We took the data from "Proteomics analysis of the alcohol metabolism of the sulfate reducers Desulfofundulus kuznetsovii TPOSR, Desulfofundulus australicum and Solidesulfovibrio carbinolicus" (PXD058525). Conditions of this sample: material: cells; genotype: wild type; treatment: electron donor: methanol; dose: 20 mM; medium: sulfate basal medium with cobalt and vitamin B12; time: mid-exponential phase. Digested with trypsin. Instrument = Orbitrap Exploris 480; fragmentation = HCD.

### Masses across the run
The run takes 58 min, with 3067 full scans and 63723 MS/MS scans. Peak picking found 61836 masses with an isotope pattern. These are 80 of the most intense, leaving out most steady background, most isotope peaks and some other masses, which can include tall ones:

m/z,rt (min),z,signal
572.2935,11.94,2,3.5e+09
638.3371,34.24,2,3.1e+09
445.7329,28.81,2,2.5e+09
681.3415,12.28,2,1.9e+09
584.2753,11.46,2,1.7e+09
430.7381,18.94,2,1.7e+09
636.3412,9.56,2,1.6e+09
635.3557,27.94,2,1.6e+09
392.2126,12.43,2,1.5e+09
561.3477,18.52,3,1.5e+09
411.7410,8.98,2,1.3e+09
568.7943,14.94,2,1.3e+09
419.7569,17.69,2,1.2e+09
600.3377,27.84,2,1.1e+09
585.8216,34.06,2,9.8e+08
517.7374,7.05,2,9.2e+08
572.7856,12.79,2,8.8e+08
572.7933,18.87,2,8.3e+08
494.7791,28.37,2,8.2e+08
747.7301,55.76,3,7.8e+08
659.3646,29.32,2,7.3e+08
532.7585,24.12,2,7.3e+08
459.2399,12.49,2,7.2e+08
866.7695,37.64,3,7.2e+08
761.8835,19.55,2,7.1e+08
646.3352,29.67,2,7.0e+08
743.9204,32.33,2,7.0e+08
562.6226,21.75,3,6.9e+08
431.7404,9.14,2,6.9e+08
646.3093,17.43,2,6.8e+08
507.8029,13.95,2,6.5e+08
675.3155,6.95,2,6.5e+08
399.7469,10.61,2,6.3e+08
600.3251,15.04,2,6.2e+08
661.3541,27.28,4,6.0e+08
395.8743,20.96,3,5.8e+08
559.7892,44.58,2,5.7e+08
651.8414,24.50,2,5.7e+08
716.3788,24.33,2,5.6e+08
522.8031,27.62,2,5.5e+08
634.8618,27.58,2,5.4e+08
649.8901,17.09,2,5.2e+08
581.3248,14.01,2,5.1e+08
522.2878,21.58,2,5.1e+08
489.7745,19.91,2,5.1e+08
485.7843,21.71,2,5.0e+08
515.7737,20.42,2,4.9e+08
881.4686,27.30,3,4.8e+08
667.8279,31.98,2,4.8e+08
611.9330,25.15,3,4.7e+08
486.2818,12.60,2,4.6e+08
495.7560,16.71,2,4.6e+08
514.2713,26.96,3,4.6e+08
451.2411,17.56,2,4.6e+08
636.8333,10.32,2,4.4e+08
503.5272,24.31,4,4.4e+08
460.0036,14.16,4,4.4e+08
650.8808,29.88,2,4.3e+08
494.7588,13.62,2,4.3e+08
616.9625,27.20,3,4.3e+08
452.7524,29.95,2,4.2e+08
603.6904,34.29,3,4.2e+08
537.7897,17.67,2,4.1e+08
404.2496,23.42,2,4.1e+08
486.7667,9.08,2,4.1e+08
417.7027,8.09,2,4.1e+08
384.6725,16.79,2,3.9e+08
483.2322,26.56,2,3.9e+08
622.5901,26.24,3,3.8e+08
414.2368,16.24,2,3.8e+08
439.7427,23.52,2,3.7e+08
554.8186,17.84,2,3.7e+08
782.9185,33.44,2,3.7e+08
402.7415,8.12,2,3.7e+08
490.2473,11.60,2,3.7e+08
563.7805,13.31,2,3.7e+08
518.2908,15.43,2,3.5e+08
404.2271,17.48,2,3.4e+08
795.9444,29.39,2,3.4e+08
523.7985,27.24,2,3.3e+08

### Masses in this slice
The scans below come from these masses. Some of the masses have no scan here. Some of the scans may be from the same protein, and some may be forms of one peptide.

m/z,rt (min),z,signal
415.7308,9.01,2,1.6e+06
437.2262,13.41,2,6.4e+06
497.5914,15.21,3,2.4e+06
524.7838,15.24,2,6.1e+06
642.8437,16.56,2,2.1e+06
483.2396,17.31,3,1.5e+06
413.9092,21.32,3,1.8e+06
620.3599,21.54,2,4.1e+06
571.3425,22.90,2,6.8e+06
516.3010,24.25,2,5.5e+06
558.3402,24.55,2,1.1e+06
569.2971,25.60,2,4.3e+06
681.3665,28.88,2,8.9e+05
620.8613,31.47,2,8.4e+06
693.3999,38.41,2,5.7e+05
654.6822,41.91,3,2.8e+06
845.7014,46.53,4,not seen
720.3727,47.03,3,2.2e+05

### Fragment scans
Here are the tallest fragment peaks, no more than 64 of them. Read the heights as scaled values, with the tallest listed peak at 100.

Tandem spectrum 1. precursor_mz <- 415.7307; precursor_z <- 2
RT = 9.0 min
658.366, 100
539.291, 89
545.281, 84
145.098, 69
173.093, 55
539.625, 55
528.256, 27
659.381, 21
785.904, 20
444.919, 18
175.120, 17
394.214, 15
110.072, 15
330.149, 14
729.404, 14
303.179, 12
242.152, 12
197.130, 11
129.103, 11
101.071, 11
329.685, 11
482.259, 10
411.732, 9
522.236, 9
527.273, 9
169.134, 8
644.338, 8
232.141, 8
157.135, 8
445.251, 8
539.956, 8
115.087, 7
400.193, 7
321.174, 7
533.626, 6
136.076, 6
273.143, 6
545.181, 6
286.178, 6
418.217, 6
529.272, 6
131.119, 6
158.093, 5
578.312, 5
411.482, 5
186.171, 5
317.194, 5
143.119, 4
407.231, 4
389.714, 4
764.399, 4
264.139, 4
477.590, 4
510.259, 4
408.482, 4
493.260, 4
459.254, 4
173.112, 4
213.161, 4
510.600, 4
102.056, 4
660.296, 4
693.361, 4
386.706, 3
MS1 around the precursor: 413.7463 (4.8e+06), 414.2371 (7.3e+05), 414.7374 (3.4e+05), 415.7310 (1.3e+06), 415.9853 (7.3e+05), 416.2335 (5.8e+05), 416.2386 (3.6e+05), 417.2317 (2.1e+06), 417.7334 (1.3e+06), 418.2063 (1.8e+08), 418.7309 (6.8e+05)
Peak identities: y1 +R 175.120, y2 +G 232.141, y3 +A 303.179, y5 +QN 545.281, y5²⁺ 273.143, y6 +L 658.366, y6²⁺ 329.685, y7 +A 729.404, b2 +TA 173.093, b3 +L 286.178, y1-NH3 158.093, y4-NH3 400.193, y5-NH3 528.256, y6-NH3²⁺ 321.174, a2 145.098, internal LQ 242.152, Imm-Q 101.071
Interpretation: TALQNAGR (99%)

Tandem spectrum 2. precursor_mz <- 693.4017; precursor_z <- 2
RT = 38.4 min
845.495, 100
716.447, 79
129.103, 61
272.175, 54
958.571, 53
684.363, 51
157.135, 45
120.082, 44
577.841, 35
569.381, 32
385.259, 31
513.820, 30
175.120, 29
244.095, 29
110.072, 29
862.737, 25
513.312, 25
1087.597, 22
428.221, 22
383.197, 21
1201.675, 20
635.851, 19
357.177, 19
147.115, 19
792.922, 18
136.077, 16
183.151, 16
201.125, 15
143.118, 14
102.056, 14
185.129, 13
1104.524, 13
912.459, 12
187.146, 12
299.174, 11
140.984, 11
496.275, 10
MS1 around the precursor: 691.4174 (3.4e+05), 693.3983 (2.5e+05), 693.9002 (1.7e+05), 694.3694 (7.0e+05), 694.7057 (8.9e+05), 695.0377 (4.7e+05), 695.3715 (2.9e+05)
Peak identities: y1 +R 175.120, y2 +P 272.175, y3 +I 385.259, y5 +AI 569.381, y6 +F 716.447, y7 +E 845.495, y8 +L 958.571, y10 +NE 1201.675, b2 +LA 185.129, b3 +N 299.174, b4 +E 428.221, a2 157.135, internal NE 244.095, internal NEL 357.177, Imm-E 102.056, Imm-F 120.082
Interpretation: LANELEFAIIPR (99%)

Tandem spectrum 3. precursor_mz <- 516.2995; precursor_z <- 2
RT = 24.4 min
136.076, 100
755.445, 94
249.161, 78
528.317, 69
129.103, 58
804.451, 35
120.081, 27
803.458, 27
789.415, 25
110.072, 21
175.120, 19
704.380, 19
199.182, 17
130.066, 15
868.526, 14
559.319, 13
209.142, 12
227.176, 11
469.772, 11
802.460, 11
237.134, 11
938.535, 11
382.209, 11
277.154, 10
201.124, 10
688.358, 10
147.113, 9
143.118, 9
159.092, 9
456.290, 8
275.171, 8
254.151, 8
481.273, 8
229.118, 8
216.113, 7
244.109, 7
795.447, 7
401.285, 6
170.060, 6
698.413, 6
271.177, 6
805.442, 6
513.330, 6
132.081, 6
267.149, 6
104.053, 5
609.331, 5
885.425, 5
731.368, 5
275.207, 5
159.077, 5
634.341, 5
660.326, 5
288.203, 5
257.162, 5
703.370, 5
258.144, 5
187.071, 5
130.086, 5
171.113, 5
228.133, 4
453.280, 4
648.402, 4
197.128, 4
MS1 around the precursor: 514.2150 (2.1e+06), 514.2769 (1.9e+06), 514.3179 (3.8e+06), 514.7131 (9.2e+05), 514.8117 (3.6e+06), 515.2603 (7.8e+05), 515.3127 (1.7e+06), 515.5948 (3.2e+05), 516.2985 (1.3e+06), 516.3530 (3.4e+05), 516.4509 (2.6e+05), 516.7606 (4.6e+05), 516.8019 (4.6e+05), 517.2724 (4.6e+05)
Peak identities: y1 +K 147.113, y2 +Q 275.171, y5 +PGV 528.317, y7 +GL 698.413, y8 +G 755.445, y9 +L 868.526, b2 +YL 277.154, y1-H2O 129.103, y1-NH3 130.086, y2-H2O 257.162, y2-NH3 258.144, a2 249.161, internal LG-CO 143.118, internal LG 171.113, internal VQ 228.133, internal PGV 254.151, internal PGVQ 382.209, Imm-Y 136.076
Interpretation: YLGGLPGVQK (99%)

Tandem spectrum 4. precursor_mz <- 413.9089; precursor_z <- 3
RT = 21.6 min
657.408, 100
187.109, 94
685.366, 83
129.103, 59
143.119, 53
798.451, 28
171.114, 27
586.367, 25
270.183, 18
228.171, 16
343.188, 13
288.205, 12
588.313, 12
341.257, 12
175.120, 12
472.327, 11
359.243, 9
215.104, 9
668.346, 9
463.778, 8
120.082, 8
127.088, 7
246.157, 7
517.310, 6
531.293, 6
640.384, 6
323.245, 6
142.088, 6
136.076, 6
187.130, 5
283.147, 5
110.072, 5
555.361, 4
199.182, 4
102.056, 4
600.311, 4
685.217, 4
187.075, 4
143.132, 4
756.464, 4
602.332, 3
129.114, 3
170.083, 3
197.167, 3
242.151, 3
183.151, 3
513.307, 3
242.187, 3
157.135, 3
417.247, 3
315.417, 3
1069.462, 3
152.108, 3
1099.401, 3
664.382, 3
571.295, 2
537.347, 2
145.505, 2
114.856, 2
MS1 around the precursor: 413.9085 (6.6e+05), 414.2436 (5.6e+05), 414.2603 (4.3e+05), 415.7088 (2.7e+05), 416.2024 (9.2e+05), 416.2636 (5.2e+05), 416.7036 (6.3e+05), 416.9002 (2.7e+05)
Peak identities: y1 +R 175.120, y2 +I 288.205, y3 +E 417.247, y4 +N 531.293, y5 +G 588.313, y6 +P 685.366, y6²⁺ 343.188, y7 +L 798.451, y8²⁺ +K 463.778, y9²⁺ +V 513.307, b2 +DV 215.104, b5 +VKL 555.361, y5-NH3 571.295, y6-NH3 668.346, b5-H2O 537.347, a2 187.109, internal VKL 341.257, Imm-E 102.056, Imm-R 129.114
Interpretation: DVVKLPGNEIR (99%)
Likely interfering peptide: AVANLLAR, 2+, precursor 414.26. Ions: b2 171.114, b3 242.151, y2 246.157, y3 359.243, y4 472.327, y5 586.367, y6 657.408

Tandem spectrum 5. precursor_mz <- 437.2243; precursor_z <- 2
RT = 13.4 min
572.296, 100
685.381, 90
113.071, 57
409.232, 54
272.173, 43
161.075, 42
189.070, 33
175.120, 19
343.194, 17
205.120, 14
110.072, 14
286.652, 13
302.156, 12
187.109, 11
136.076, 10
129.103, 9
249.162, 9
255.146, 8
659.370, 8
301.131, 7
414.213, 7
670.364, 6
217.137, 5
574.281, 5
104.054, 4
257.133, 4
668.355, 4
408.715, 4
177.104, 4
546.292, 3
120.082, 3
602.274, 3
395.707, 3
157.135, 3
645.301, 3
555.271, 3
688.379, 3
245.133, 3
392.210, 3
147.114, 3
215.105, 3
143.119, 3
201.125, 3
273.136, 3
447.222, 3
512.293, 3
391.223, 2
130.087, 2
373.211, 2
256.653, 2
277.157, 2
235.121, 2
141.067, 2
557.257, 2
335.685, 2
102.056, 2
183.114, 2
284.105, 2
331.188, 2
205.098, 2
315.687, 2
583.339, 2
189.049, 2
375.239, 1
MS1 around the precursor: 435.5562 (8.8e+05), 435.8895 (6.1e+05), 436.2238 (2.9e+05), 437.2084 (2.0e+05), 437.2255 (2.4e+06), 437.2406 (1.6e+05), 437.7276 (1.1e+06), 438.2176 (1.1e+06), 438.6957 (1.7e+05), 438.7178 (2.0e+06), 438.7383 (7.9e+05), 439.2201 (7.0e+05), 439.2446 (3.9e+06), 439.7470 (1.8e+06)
Peak identities: y1 +R 175.120, y2 +P 272.173, y3 +H 409.232, y4 +Y 572.296, y4²⁺ 286.652, y5 +L 685.381, y5²⁺ 343.194, y6²⁺ +M 408.715, b2 +GM 189.070, b3 +L 302.156, b5 +YH 602.274, y2-NH3 255.146, y3-H2O 391.223, y3-NH3 392.210, y4-NH3 555.271, y5-NH3 668.355, a2 161.075, a5 574.281, internal ML-CO 217.137, internal HP 235.121, internal ML 245.133, internal LY-CO 249.162, internal YH-CO 273.136, internal LY 277.157, internal YH 301.131, internal LYH 414.213, Imm-M 104.054, Imm-H 110.072, Imm-Y 136.076
Interpretation: GMLYHPR (99%)

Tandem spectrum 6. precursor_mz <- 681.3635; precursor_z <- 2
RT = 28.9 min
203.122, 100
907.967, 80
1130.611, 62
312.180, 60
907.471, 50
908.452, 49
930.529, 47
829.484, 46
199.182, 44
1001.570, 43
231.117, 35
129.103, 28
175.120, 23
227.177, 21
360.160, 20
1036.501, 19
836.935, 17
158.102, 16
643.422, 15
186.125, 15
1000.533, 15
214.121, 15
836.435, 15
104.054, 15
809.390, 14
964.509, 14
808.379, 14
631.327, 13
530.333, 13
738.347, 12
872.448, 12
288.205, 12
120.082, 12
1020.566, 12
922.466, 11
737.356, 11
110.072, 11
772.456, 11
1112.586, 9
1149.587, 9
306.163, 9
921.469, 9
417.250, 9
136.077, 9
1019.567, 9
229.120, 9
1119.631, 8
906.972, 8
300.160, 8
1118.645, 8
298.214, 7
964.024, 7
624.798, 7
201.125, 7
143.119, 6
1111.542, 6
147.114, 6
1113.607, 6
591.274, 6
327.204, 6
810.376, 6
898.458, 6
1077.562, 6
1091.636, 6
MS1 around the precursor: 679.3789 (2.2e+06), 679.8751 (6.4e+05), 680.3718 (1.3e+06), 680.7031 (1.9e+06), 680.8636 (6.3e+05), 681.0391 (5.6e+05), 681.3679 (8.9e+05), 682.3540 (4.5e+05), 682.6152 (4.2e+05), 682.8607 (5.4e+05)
Peak identities: y1 +R 175.120, y2 +I 288.205, y3 +E 417.250, y4 +I 530.333, y5 +I 643.422, y6 +E 772.456, y7 +G 829.484, y8 +T 930.529, y9 +A 1001.570, y10 +E 1130.611, b2 +MV 231.117, b3 +E 360.160, a2 203.122, internal VEA 300.160, Imm-M 104.054
Interpretation: MVEATGEIIEIR via the M+1 peak (99%)

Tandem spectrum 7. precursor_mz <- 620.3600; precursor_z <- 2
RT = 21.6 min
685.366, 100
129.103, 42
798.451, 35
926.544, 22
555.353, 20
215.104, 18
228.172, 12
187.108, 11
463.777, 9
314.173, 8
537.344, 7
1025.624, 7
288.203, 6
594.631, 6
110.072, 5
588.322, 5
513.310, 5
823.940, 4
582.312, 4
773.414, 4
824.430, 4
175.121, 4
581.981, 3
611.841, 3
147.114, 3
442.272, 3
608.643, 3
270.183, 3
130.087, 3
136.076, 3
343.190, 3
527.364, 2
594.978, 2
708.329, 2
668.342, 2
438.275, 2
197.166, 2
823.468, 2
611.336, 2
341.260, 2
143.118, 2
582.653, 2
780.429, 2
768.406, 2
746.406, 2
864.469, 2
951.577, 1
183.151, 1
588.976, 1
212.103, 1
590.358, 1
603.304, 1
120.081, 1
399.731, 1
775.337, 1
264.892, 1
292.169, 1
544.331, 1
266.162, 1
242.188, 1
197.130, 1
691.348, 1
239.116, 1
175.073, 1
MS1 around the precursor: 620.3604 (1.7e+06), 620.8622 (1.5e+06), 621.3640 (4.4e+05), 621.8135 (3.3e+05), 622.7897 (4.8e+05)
Same neutral mass as scan 4, in a different charge state and at about the same time. Shared peaks include scan 4's y1, y2, y5, y6, y6²⁺, y7, y8²⁺ and y9²⁺.
Peak identities: y1 +R 175.121, y2 +I 288.203, y5 +GNE 588.322, y6 +P 685.366, y6²⁺ 343.190, y7 +L 798.451, y7²⁺ 399.731, y8 +K 926.544, y8²⁺ 463.777, y9 +V 1025.624, y9²⁺ 513.310, b2 +DV 215.104, b3 +V 314.173, b4 +K 442.272, b5 +L 555.353, b8 +PGN 823.468, y6-NH3 668.342, y7-H2O 780.429, b5-H2O 537.344, a2 187.108, prec-NH3²⁺ 611.841, internal VK 228.172, internal KL 242.188, internal VKL 341.260
Interpretation: DVVKLPGNEIR (99%)

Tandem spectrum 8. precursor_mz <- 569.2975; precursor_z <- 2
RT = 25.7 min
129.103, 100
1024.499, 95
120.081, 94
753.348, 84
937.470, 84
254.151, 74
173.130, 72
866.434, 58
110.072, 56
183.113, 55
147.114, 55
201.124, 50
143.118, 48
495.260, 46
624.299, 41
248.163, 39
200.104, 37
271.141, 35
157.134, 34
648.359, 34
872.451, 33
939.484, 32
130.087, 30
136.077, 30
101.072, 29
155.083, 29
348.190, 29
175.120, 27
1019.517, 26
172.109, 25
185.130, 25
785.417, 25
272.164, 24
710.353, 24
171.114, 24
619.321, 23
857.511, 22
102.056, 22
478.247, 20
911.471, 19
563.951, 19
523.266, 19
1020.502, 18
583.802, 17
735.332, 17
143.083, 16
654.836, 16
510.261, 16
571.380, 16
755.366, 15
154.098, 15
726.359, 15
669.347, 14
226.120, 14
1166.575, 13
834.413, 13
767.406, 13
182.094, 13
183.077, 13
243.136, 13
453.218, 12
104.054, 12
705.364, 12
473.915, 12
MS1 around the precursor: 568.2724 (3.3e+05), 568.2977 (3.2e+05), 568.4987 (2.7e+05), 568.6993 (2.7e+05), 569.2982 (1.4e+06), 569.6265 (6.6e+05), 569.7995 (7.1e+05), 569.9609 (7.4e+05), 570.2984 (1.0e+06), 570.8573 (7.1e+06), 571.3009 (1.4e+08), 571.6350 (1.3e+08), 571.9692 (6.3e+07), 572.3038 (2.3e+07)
Peak identities: y1 +K 147.114, y3 +NS 348.190, y4 +F 495.260, y5 +E 624.299, y6 +E 753.348, y7 +L 866.434, y8 +A 937.470, y9 +S 1024.499, b2 +IS 201.124, b3 +A 272.164, y1-H2O 129.103, y1-NH3 130.087, y6-H2O 735.332, b2-H2O 183.113, b3-H2O 254.151, a2 173.130, internal AL-CO 157.134, internal AL 185.130, internal LE 243.136, Imm-E 102.056, Imm-F 120.081
Interpretation: ISALEEFNSK (99%)
Likely interfering peptide: QAAQAAFFSHGLTETK, 3+, precursor 569.63. Ions: b2 200.104, y2 248.163, b3 271.141, y6 648.359, y7 785.417, y8 872.451, y9 1019.517

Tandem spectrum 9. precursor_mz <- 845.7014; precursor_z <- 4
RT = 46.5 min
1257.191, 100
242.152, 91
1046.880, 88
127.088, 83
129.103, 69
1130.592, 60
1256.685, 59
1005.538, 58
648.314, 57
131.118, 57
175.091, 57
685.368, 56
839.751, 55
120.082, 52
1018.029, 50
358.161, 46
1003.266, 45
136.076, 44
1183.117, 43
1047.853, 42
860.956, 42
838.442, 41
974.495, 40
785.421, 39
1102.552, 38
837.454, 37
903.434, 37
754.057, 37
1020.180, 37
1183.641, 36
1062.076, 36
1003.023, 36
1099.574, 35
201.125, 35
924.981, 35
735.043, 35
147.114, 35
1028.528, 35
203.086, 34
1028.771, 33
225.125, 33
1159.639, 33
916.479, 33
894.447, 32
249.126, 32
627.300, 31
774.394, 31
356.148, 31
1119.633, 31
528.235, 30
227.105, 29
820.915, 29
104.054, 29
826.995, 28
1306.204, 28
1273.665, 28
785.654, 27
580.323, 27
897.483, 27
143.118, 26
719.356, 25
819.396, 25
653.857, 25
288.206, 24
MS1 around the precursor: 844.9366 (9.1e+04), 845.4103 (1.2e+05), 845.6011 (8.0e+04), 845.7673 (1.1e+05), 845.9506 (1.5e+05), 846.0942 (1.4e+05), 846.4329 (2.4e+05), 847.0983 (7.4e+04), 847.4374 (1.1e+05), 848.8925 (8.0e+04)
Peak identities: y2 +IR 288.206, y6 685.368, y18²⁺ 1005.538, y19²⁺ +L 1062.076, y21²⁺ +EI 1183.117, y22²⁺ +F 1256.685, y23²⁺ +V 1306.204, y28³⁺ 1046.880, y28⁴⁺ 785.421, b2 +IQ 242.152, b2-NH3 225.125, internal PEE 356.148, internal LDE 358.161, internal PEETA 528.235, internal PEETAV 627.300, Imm-F 120.082, y22²⁺ isotope 1257.191
Interpretation: IQPEETAVFEILDEDGVVRDVVKLPGNEIR (90%)

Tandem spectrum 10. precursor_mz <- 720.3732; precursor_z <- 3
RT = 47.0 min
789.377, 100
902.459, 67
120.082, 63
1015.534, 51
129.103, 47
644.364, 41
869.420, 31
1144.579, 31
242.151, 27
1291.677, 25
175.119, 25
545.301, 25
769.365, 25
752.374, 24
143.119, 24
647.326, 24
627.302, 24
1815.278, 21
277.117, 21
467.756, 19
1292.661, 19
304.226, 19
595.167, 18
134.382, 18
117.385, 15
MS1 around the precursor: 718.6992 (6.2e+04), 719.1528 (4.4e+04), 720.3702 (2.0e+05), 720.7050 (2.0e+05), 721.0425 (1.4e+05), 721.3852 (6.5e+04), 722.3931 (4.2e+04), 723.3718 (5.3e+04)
Peak identities: y1 +R 175.119, y5 545.301, y7 +DE 789.377, y8 +L 902.459, y9 +I 1015.534, y10 +E 1144.579, y11 +F 1291.677, b2 +IQ 242.151, b7 769.365, internal FE 277.117, internal PEETAV 627.302, Imm-F 120.082
Interpretation: IQPEETAVFEILDEDGVVR (99%)

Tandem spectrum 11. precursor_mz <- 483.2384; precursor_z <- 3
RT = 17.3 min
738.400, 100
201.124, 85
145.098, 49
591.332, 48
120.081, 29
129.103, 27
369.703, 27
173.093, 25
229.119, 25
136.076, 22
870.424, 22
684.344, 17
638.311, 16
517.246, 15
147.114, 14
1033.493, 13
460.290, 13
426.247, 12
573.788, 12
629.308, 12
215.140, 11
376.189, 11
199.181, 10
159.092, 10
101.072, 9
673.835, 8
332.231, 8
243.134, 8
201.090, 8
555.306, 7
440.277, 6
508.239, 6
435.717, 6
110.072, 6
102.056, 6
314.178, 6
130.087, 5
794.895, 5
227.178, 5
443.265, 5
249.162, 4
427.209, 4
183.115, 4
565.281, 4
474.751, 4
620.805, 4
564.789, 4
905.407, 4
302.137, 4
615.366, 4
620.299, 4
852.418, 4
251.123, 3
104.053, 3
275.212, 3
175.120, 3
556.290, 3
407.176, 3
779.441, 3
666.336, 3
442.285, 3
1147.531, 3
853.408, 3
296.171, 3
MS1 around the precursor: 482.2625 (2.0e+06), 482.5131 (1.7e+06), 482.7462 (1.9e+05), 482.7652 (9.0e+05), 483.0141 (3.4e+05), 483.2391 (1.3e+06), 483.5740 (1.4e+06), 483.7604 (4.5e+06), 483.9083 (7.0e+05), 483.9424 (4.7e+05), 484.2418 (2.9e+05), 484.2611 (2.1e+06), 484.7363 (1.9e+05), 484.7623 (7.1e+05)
Peak identities: y1 +K 147.114, y3 +RH 440.277, y4 +D 555.306, y5 +E 684.344, y6 +W 870.424, y6²⁺ 435.717, y7 +Y 1033.493, y7²⁺ 517.246, y8²⁺ +L 573.788, y9²⁺ +E 638.311, y10²⁺ +A 673.835, b2 +TA 173.093, b3 +E 302.137, y1-H2O 129.103, y1-NH3 130.087, y5-H2O 666.336, y6-H2O 852.418, y6-NH3 853.408, y6-NH3²⁺ 427.209, y7-H2O²⁺ 508.239, y8-H2O²⁺ 564.789, y8-NH3²⁺ 565.281, y9-H2O²⁺ 629.308, b9-NH3 1147.531, a2 145.098, Imm-E 102.056, Imm-H 110.072, Imm-Y 136.076, Imm-W 159.092
Interpretation: TAELYWEDRHK (99%)
Likely interfering peptide: DLFMQGKK, 2+, precursor 483.76. Ions: b2 229.119, y2 275.212, y3 332.231, b3 376.189, y4 460.290, y5 591.332, y6 738.400

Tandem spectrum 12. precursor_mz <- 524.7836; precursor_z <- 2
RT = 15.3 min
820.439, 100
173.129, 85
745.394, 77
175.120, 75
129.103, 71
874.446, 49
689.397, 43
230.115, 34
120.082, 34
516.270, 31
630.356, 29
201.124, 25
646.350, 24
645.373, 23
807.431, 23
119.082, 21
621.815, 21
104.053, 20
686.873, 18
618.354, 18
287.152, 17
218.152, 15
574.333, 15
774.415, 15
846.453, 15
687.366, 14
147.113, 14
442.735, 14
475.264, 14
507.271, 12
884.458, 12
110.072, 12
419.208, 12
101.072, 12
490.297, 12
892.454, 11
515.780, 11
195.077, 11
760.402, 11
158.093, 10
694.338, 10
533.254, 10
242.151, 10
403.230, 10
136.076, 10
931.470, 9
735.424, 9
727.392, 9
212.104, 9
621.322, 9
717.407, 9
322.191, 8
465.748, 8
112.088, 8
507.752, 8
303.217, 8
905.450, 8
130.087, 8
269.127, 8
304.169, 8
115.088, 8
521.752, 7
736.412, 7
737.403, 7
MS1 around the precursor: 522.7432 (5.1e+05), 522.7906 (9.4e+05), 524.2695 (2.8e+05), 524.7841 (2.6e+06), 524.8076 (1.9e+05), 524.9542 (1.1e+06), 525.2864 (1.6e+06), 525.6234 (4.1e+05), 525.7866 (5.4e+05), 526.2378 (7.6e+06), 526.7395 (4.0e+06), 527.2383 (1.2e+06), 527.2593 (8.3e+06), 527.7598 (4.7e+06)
Peak identities: y1 +R 175.120, y3 +VE 403.230, y5 +NL 630.356, b3 +FRD 419.208, b4 +N 533.254, b6 +LV 745.394, b7 +E 874.446, y1-NH3 158.093, y7-NH3 884.458, y7-NH3²⁺ 442.735, b2-NH3 287.152, b6-H2O 727.392, a6 717.407, a7 846.453, prec-H2O²⁺ 515.780, prec-NH3²⁺ 516.270, Imm-R-NH3 112.088, Imm-F 120.082
Interpretation: FRDNLVER (90%)

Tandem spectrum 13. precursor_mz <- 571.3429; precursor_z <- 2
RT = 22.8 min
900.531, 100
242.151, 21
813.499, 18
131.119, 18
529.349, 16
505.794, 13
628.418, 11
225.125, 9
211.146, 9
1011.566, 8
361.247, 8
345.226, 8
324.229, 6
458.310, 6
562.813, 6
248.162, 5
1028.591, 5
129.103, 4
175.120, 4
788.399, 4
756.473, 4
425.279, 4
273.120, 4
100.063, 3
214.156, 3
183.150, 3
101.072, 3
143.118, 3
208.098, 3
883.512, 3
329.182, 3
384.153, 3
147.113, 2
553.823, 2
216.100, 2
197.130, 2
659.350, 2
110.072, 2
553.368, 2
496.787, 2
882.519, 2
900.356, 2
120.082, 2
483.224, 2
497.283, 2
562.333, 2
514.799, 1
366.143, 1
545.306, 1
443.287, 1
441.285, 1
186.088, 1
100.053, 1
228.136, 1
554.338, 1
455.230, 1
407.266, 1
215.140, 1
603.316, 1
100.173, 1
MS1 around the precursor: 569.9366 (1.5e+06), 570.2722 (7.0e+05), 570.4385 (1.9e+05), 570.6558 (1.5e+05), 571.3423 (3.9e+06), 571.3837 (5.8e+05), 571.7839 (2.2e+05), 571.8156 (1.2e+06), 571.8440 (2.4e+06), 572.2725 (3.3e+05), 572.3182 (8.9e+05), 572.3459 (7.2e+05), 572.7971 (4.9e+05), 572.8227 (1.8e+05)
Peak identities: y1 +R 175.120, y3 +GL 345.226, y4 +L 458.310, y5 +A 529.349, y6 +V 628.418, y7 +Q 756.473, y8 +G 813.499, y9 +S 900.531, y10 +Q 1028.591, y10²⁺ 514.799, b2 +IQ 242.151, b3 +S 329.182, y4-NH3 441.285, y9-H2O 882.519, y9-NH3 883.512, y10-NH3 1011.566, y10-H2O²⁺ 505.794, b2-NH3 225.125, a2 214.156, prec-H2O²⁺ 562.333, internal GQ 186.088, internal QS 216.100, internal QV 228.136, internal QSG 273.120, Imm-Q 101.072
Interpretation: IQSGQVALGLR (99%)

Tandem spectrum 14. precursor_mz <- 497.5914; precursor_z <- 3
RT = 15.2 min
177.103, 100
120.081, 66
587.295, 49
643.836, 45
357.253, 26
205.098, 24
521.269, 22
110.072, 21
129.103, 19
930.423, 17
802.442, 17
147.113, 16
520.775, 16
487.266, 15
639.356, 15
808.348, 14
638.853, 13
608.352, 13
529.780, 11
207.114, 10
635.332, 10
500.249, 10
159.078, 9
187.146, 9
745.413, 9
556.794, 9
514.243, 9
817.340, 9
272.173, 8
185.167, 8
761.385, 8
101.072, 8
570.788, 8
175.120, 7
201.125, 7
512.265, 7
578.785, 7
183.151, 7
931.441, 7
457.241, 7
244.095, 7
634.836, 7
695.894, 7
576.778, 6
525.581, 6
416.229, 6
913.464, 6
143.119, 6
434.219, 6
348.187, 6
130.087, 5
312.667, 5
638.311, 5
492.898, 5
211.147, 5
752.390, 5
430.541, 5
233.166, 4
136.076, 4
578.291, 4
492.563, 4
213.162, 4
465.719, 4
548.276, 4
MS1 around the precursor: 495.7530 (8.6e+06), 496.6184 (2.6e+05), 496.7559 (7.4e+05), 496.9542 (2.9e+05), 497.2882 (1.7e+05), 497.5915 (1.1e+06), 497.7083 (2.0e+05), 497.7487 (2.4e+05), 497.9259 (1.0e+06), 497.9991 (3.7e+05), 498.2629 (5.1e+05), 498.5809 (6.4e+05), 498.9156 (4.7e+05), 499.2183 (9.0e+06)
Peak identities: y1 +K 147.113, y3 +PI 357.253, y6 +GGH 608.352, y7 +H 745.413, y8 +G 802.442, y10²⁺ +QQ 529.780, y11²⁺ +D 587.295, y12²⁺ +L 643.836, b2 +GF 205.098, y1-H2O 129.103, y1-NH3 130.087, y9-NH3 913.464, y9-NH3²⁺ 457.241, y10-NH3²⁺ 521.269, y11-H2O²⁺ 578.291, y11-NH3²⁺ 578.785, y12-H2O²⁺ 634.836, a2 177.103, internal PI-CO 183.151, internal PI 211.147, internal DQ 244.095, Imm-Q 101.072, Imm-H 110.072, Imm-F 120.081, y12-H2O²⁺ isotope 635.332
Interpretation: GFLDQQGHGGHPIK (99%)

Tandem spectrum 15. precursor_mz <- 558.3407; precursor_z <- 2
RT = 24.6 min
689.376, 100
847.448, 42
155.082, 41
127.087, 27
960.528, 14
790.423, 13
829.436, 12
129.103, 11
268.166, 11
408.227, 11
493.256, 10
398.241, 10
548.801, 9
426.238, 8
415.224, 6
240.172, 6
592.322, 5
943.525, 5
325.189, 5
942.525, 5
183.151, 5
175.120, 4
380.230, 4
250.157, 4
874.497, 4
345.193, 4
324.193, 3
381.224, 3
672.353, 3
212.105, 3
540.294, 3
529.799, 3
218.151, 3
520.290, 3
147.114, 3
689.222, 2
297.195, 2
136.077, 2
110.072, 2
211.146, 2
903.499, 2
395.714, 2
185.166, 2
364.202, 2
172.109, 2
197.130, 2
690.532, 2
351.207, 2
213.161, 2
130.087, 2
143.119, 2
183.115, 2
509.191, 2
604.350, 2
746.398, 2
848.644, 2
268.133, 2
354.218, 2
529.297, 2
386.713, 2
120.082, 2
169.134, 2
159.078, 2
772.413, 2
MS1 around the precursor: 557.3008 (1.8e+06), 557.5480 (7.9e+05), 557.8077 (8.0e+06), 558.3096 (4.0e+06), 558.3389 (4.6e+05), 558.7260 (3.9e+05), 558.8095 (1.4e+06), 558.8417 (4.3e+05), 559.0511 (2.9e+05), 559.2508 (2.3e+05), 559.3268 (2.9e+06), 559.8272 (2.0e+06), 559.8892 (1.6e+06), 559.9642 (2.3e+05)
Peak identities: none
Interpretation: unassigned
Part of the spectrum fits: GPLGTPVGGGFR, 2+, precursor 557.81. Ions: b2 155.082, y1 175.120, b3 268.166, b4 325.189, y6 592.322, y7 689.376, y8 790.423, y9 847.448, y10 960.528

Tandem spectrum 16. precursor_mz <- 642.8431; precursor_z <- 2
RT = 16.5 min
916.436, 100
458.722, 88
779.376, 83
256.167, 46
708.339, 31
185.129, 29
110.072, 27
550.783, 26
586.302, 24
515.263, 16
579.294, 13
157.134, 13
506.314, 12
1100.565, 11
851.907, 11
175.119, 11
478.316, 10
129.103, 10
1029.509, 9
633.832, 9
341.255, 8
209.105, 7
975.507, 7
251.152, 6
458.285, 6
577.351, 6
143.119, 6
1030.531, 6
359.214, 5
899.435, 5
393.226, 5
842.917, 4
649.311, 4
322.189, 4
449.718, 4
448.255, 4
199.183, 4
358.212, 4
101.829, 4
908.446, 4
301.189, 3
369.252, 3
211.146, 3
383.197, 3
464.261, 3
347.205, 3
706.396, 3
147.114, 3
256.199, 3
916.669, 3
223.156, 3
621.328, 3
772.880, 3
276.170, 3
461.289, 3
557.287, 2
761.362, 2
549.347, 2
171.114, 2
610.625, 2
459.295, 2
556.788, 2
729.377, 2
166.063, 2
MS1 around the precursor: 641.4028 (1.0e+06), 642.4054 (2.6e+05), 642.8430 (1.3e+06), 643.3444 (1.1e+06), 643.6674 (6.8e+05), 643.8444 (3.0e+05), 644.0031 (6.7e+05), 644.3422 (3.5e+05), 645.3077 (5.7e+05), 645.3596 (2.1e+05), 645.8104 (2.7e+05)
Peak identities: y1 +R 175.119, y2 +T 276.170, y3 +A 347.205, y4 +T 448.255, y5 +M 579.294, y6 +E 708.339, y7 +A 779.376, y8 +H 916.436, y8²⁺ 458.722, y9²⁺ +I 515.263, y10 +A 1100.565, y10²⁺ 550.783, y11²⁺ +A 586.302, b2 +LA 185.129, b3 +A 256.167, b4 +I 369.252, b5 +H 506.314, b6 +A 577.351, b7 +E 706.396, y7-H2O 761.362, y8-H2O²⁺ 449.718, a2 157.134, a4 341.255, a5 478.316, prec-H2O²⁺ 633.832, internal HA 209.105, internal IH-CO 223.156, internal IH 251.152, internal AIH 322.189, internal AAIH 393.226, Imm-H 110.072
Interpretation: LAAIHAEMTATR (99%)

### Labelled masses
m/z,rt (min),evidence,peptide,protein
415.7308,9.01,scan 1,TALQNAGR,FAD-binding oxidoreductase (A0A4P6HLB4)
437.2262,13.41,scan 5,GMLYHPR,FAD-binding oxidoreductase (A0A4P6HLB4)
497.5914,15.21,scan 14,GFLDQQGHGGHPIK,FAD-binding oxidoreductase (A0A4P6HLB4)
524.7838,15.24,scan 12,FRDNLVER,FAD-binding oxidoreductase (A0A4P6HLB4)
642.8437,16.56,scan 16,LAAIHAEMTATR,FAD-binding oxidoreductase (A0A4P6HLB4)
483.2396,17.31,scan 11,TAELYWEDRHK,FAD-binding oxidoreductase (A0A4P6HLB4)
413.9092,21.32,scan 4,DVVKLPGNEIR,FAD-binding oxidoreductase (A0A4P6HLB4)
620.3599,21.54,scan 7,DVVKLPGNEIR,FAD-binding oxidoreductase (A0A4P6HLB4)
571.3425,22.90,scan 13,IQSGQVALGLR,FAD-binding oxidoreductase (A0A4P6HLB4)
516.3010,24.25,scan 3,YLGGLPGVQK,FAD-binding oxidoreductase (A0A4P6HLB4)
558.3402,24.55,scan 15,unlabelled,-
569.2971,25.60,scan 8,ISALEEFNSK,FAD-binding oxidoreductase (A0A4P6HLB4)
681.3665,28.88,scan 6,MVEATGEIIEIR via the M+1 peak,FAD-binding oxidoreductase (A0A4P6HLB4)
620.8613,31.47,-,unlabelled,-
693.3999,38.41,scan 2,LANELEFAIIPR,FAD-binding oxidoreductase (A0A4P6HLB4)
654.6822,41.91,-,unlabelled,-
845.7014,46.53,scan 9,IQPEETAVFEILDEDGVVRDVVKLPGNEIR,FAD-binding oxidoreductase (A0A4P6HLB4)
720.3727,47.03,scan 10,IQPEETAVFEILDEDGVVR,FAD-binding oxidoreductase (A0A4P6HLB4)

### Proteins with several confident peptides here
- Scans 1, 2, 3, 4, 5, 6, 7, 8, 9, 10, 11, 12, 13, 14 and 16: 14 peptides of FAD-binding oxidoreductase (C3Y92_05360, A0A4P6HLB4, Solidesulfovibrio carbinolicus). These scans cover residues 99-106, 156-167, 267-278, 287-316, 328-337, 396-405, 466-476, 521-528, 586-597, 746-752 and 804-828 of its 1174 residues.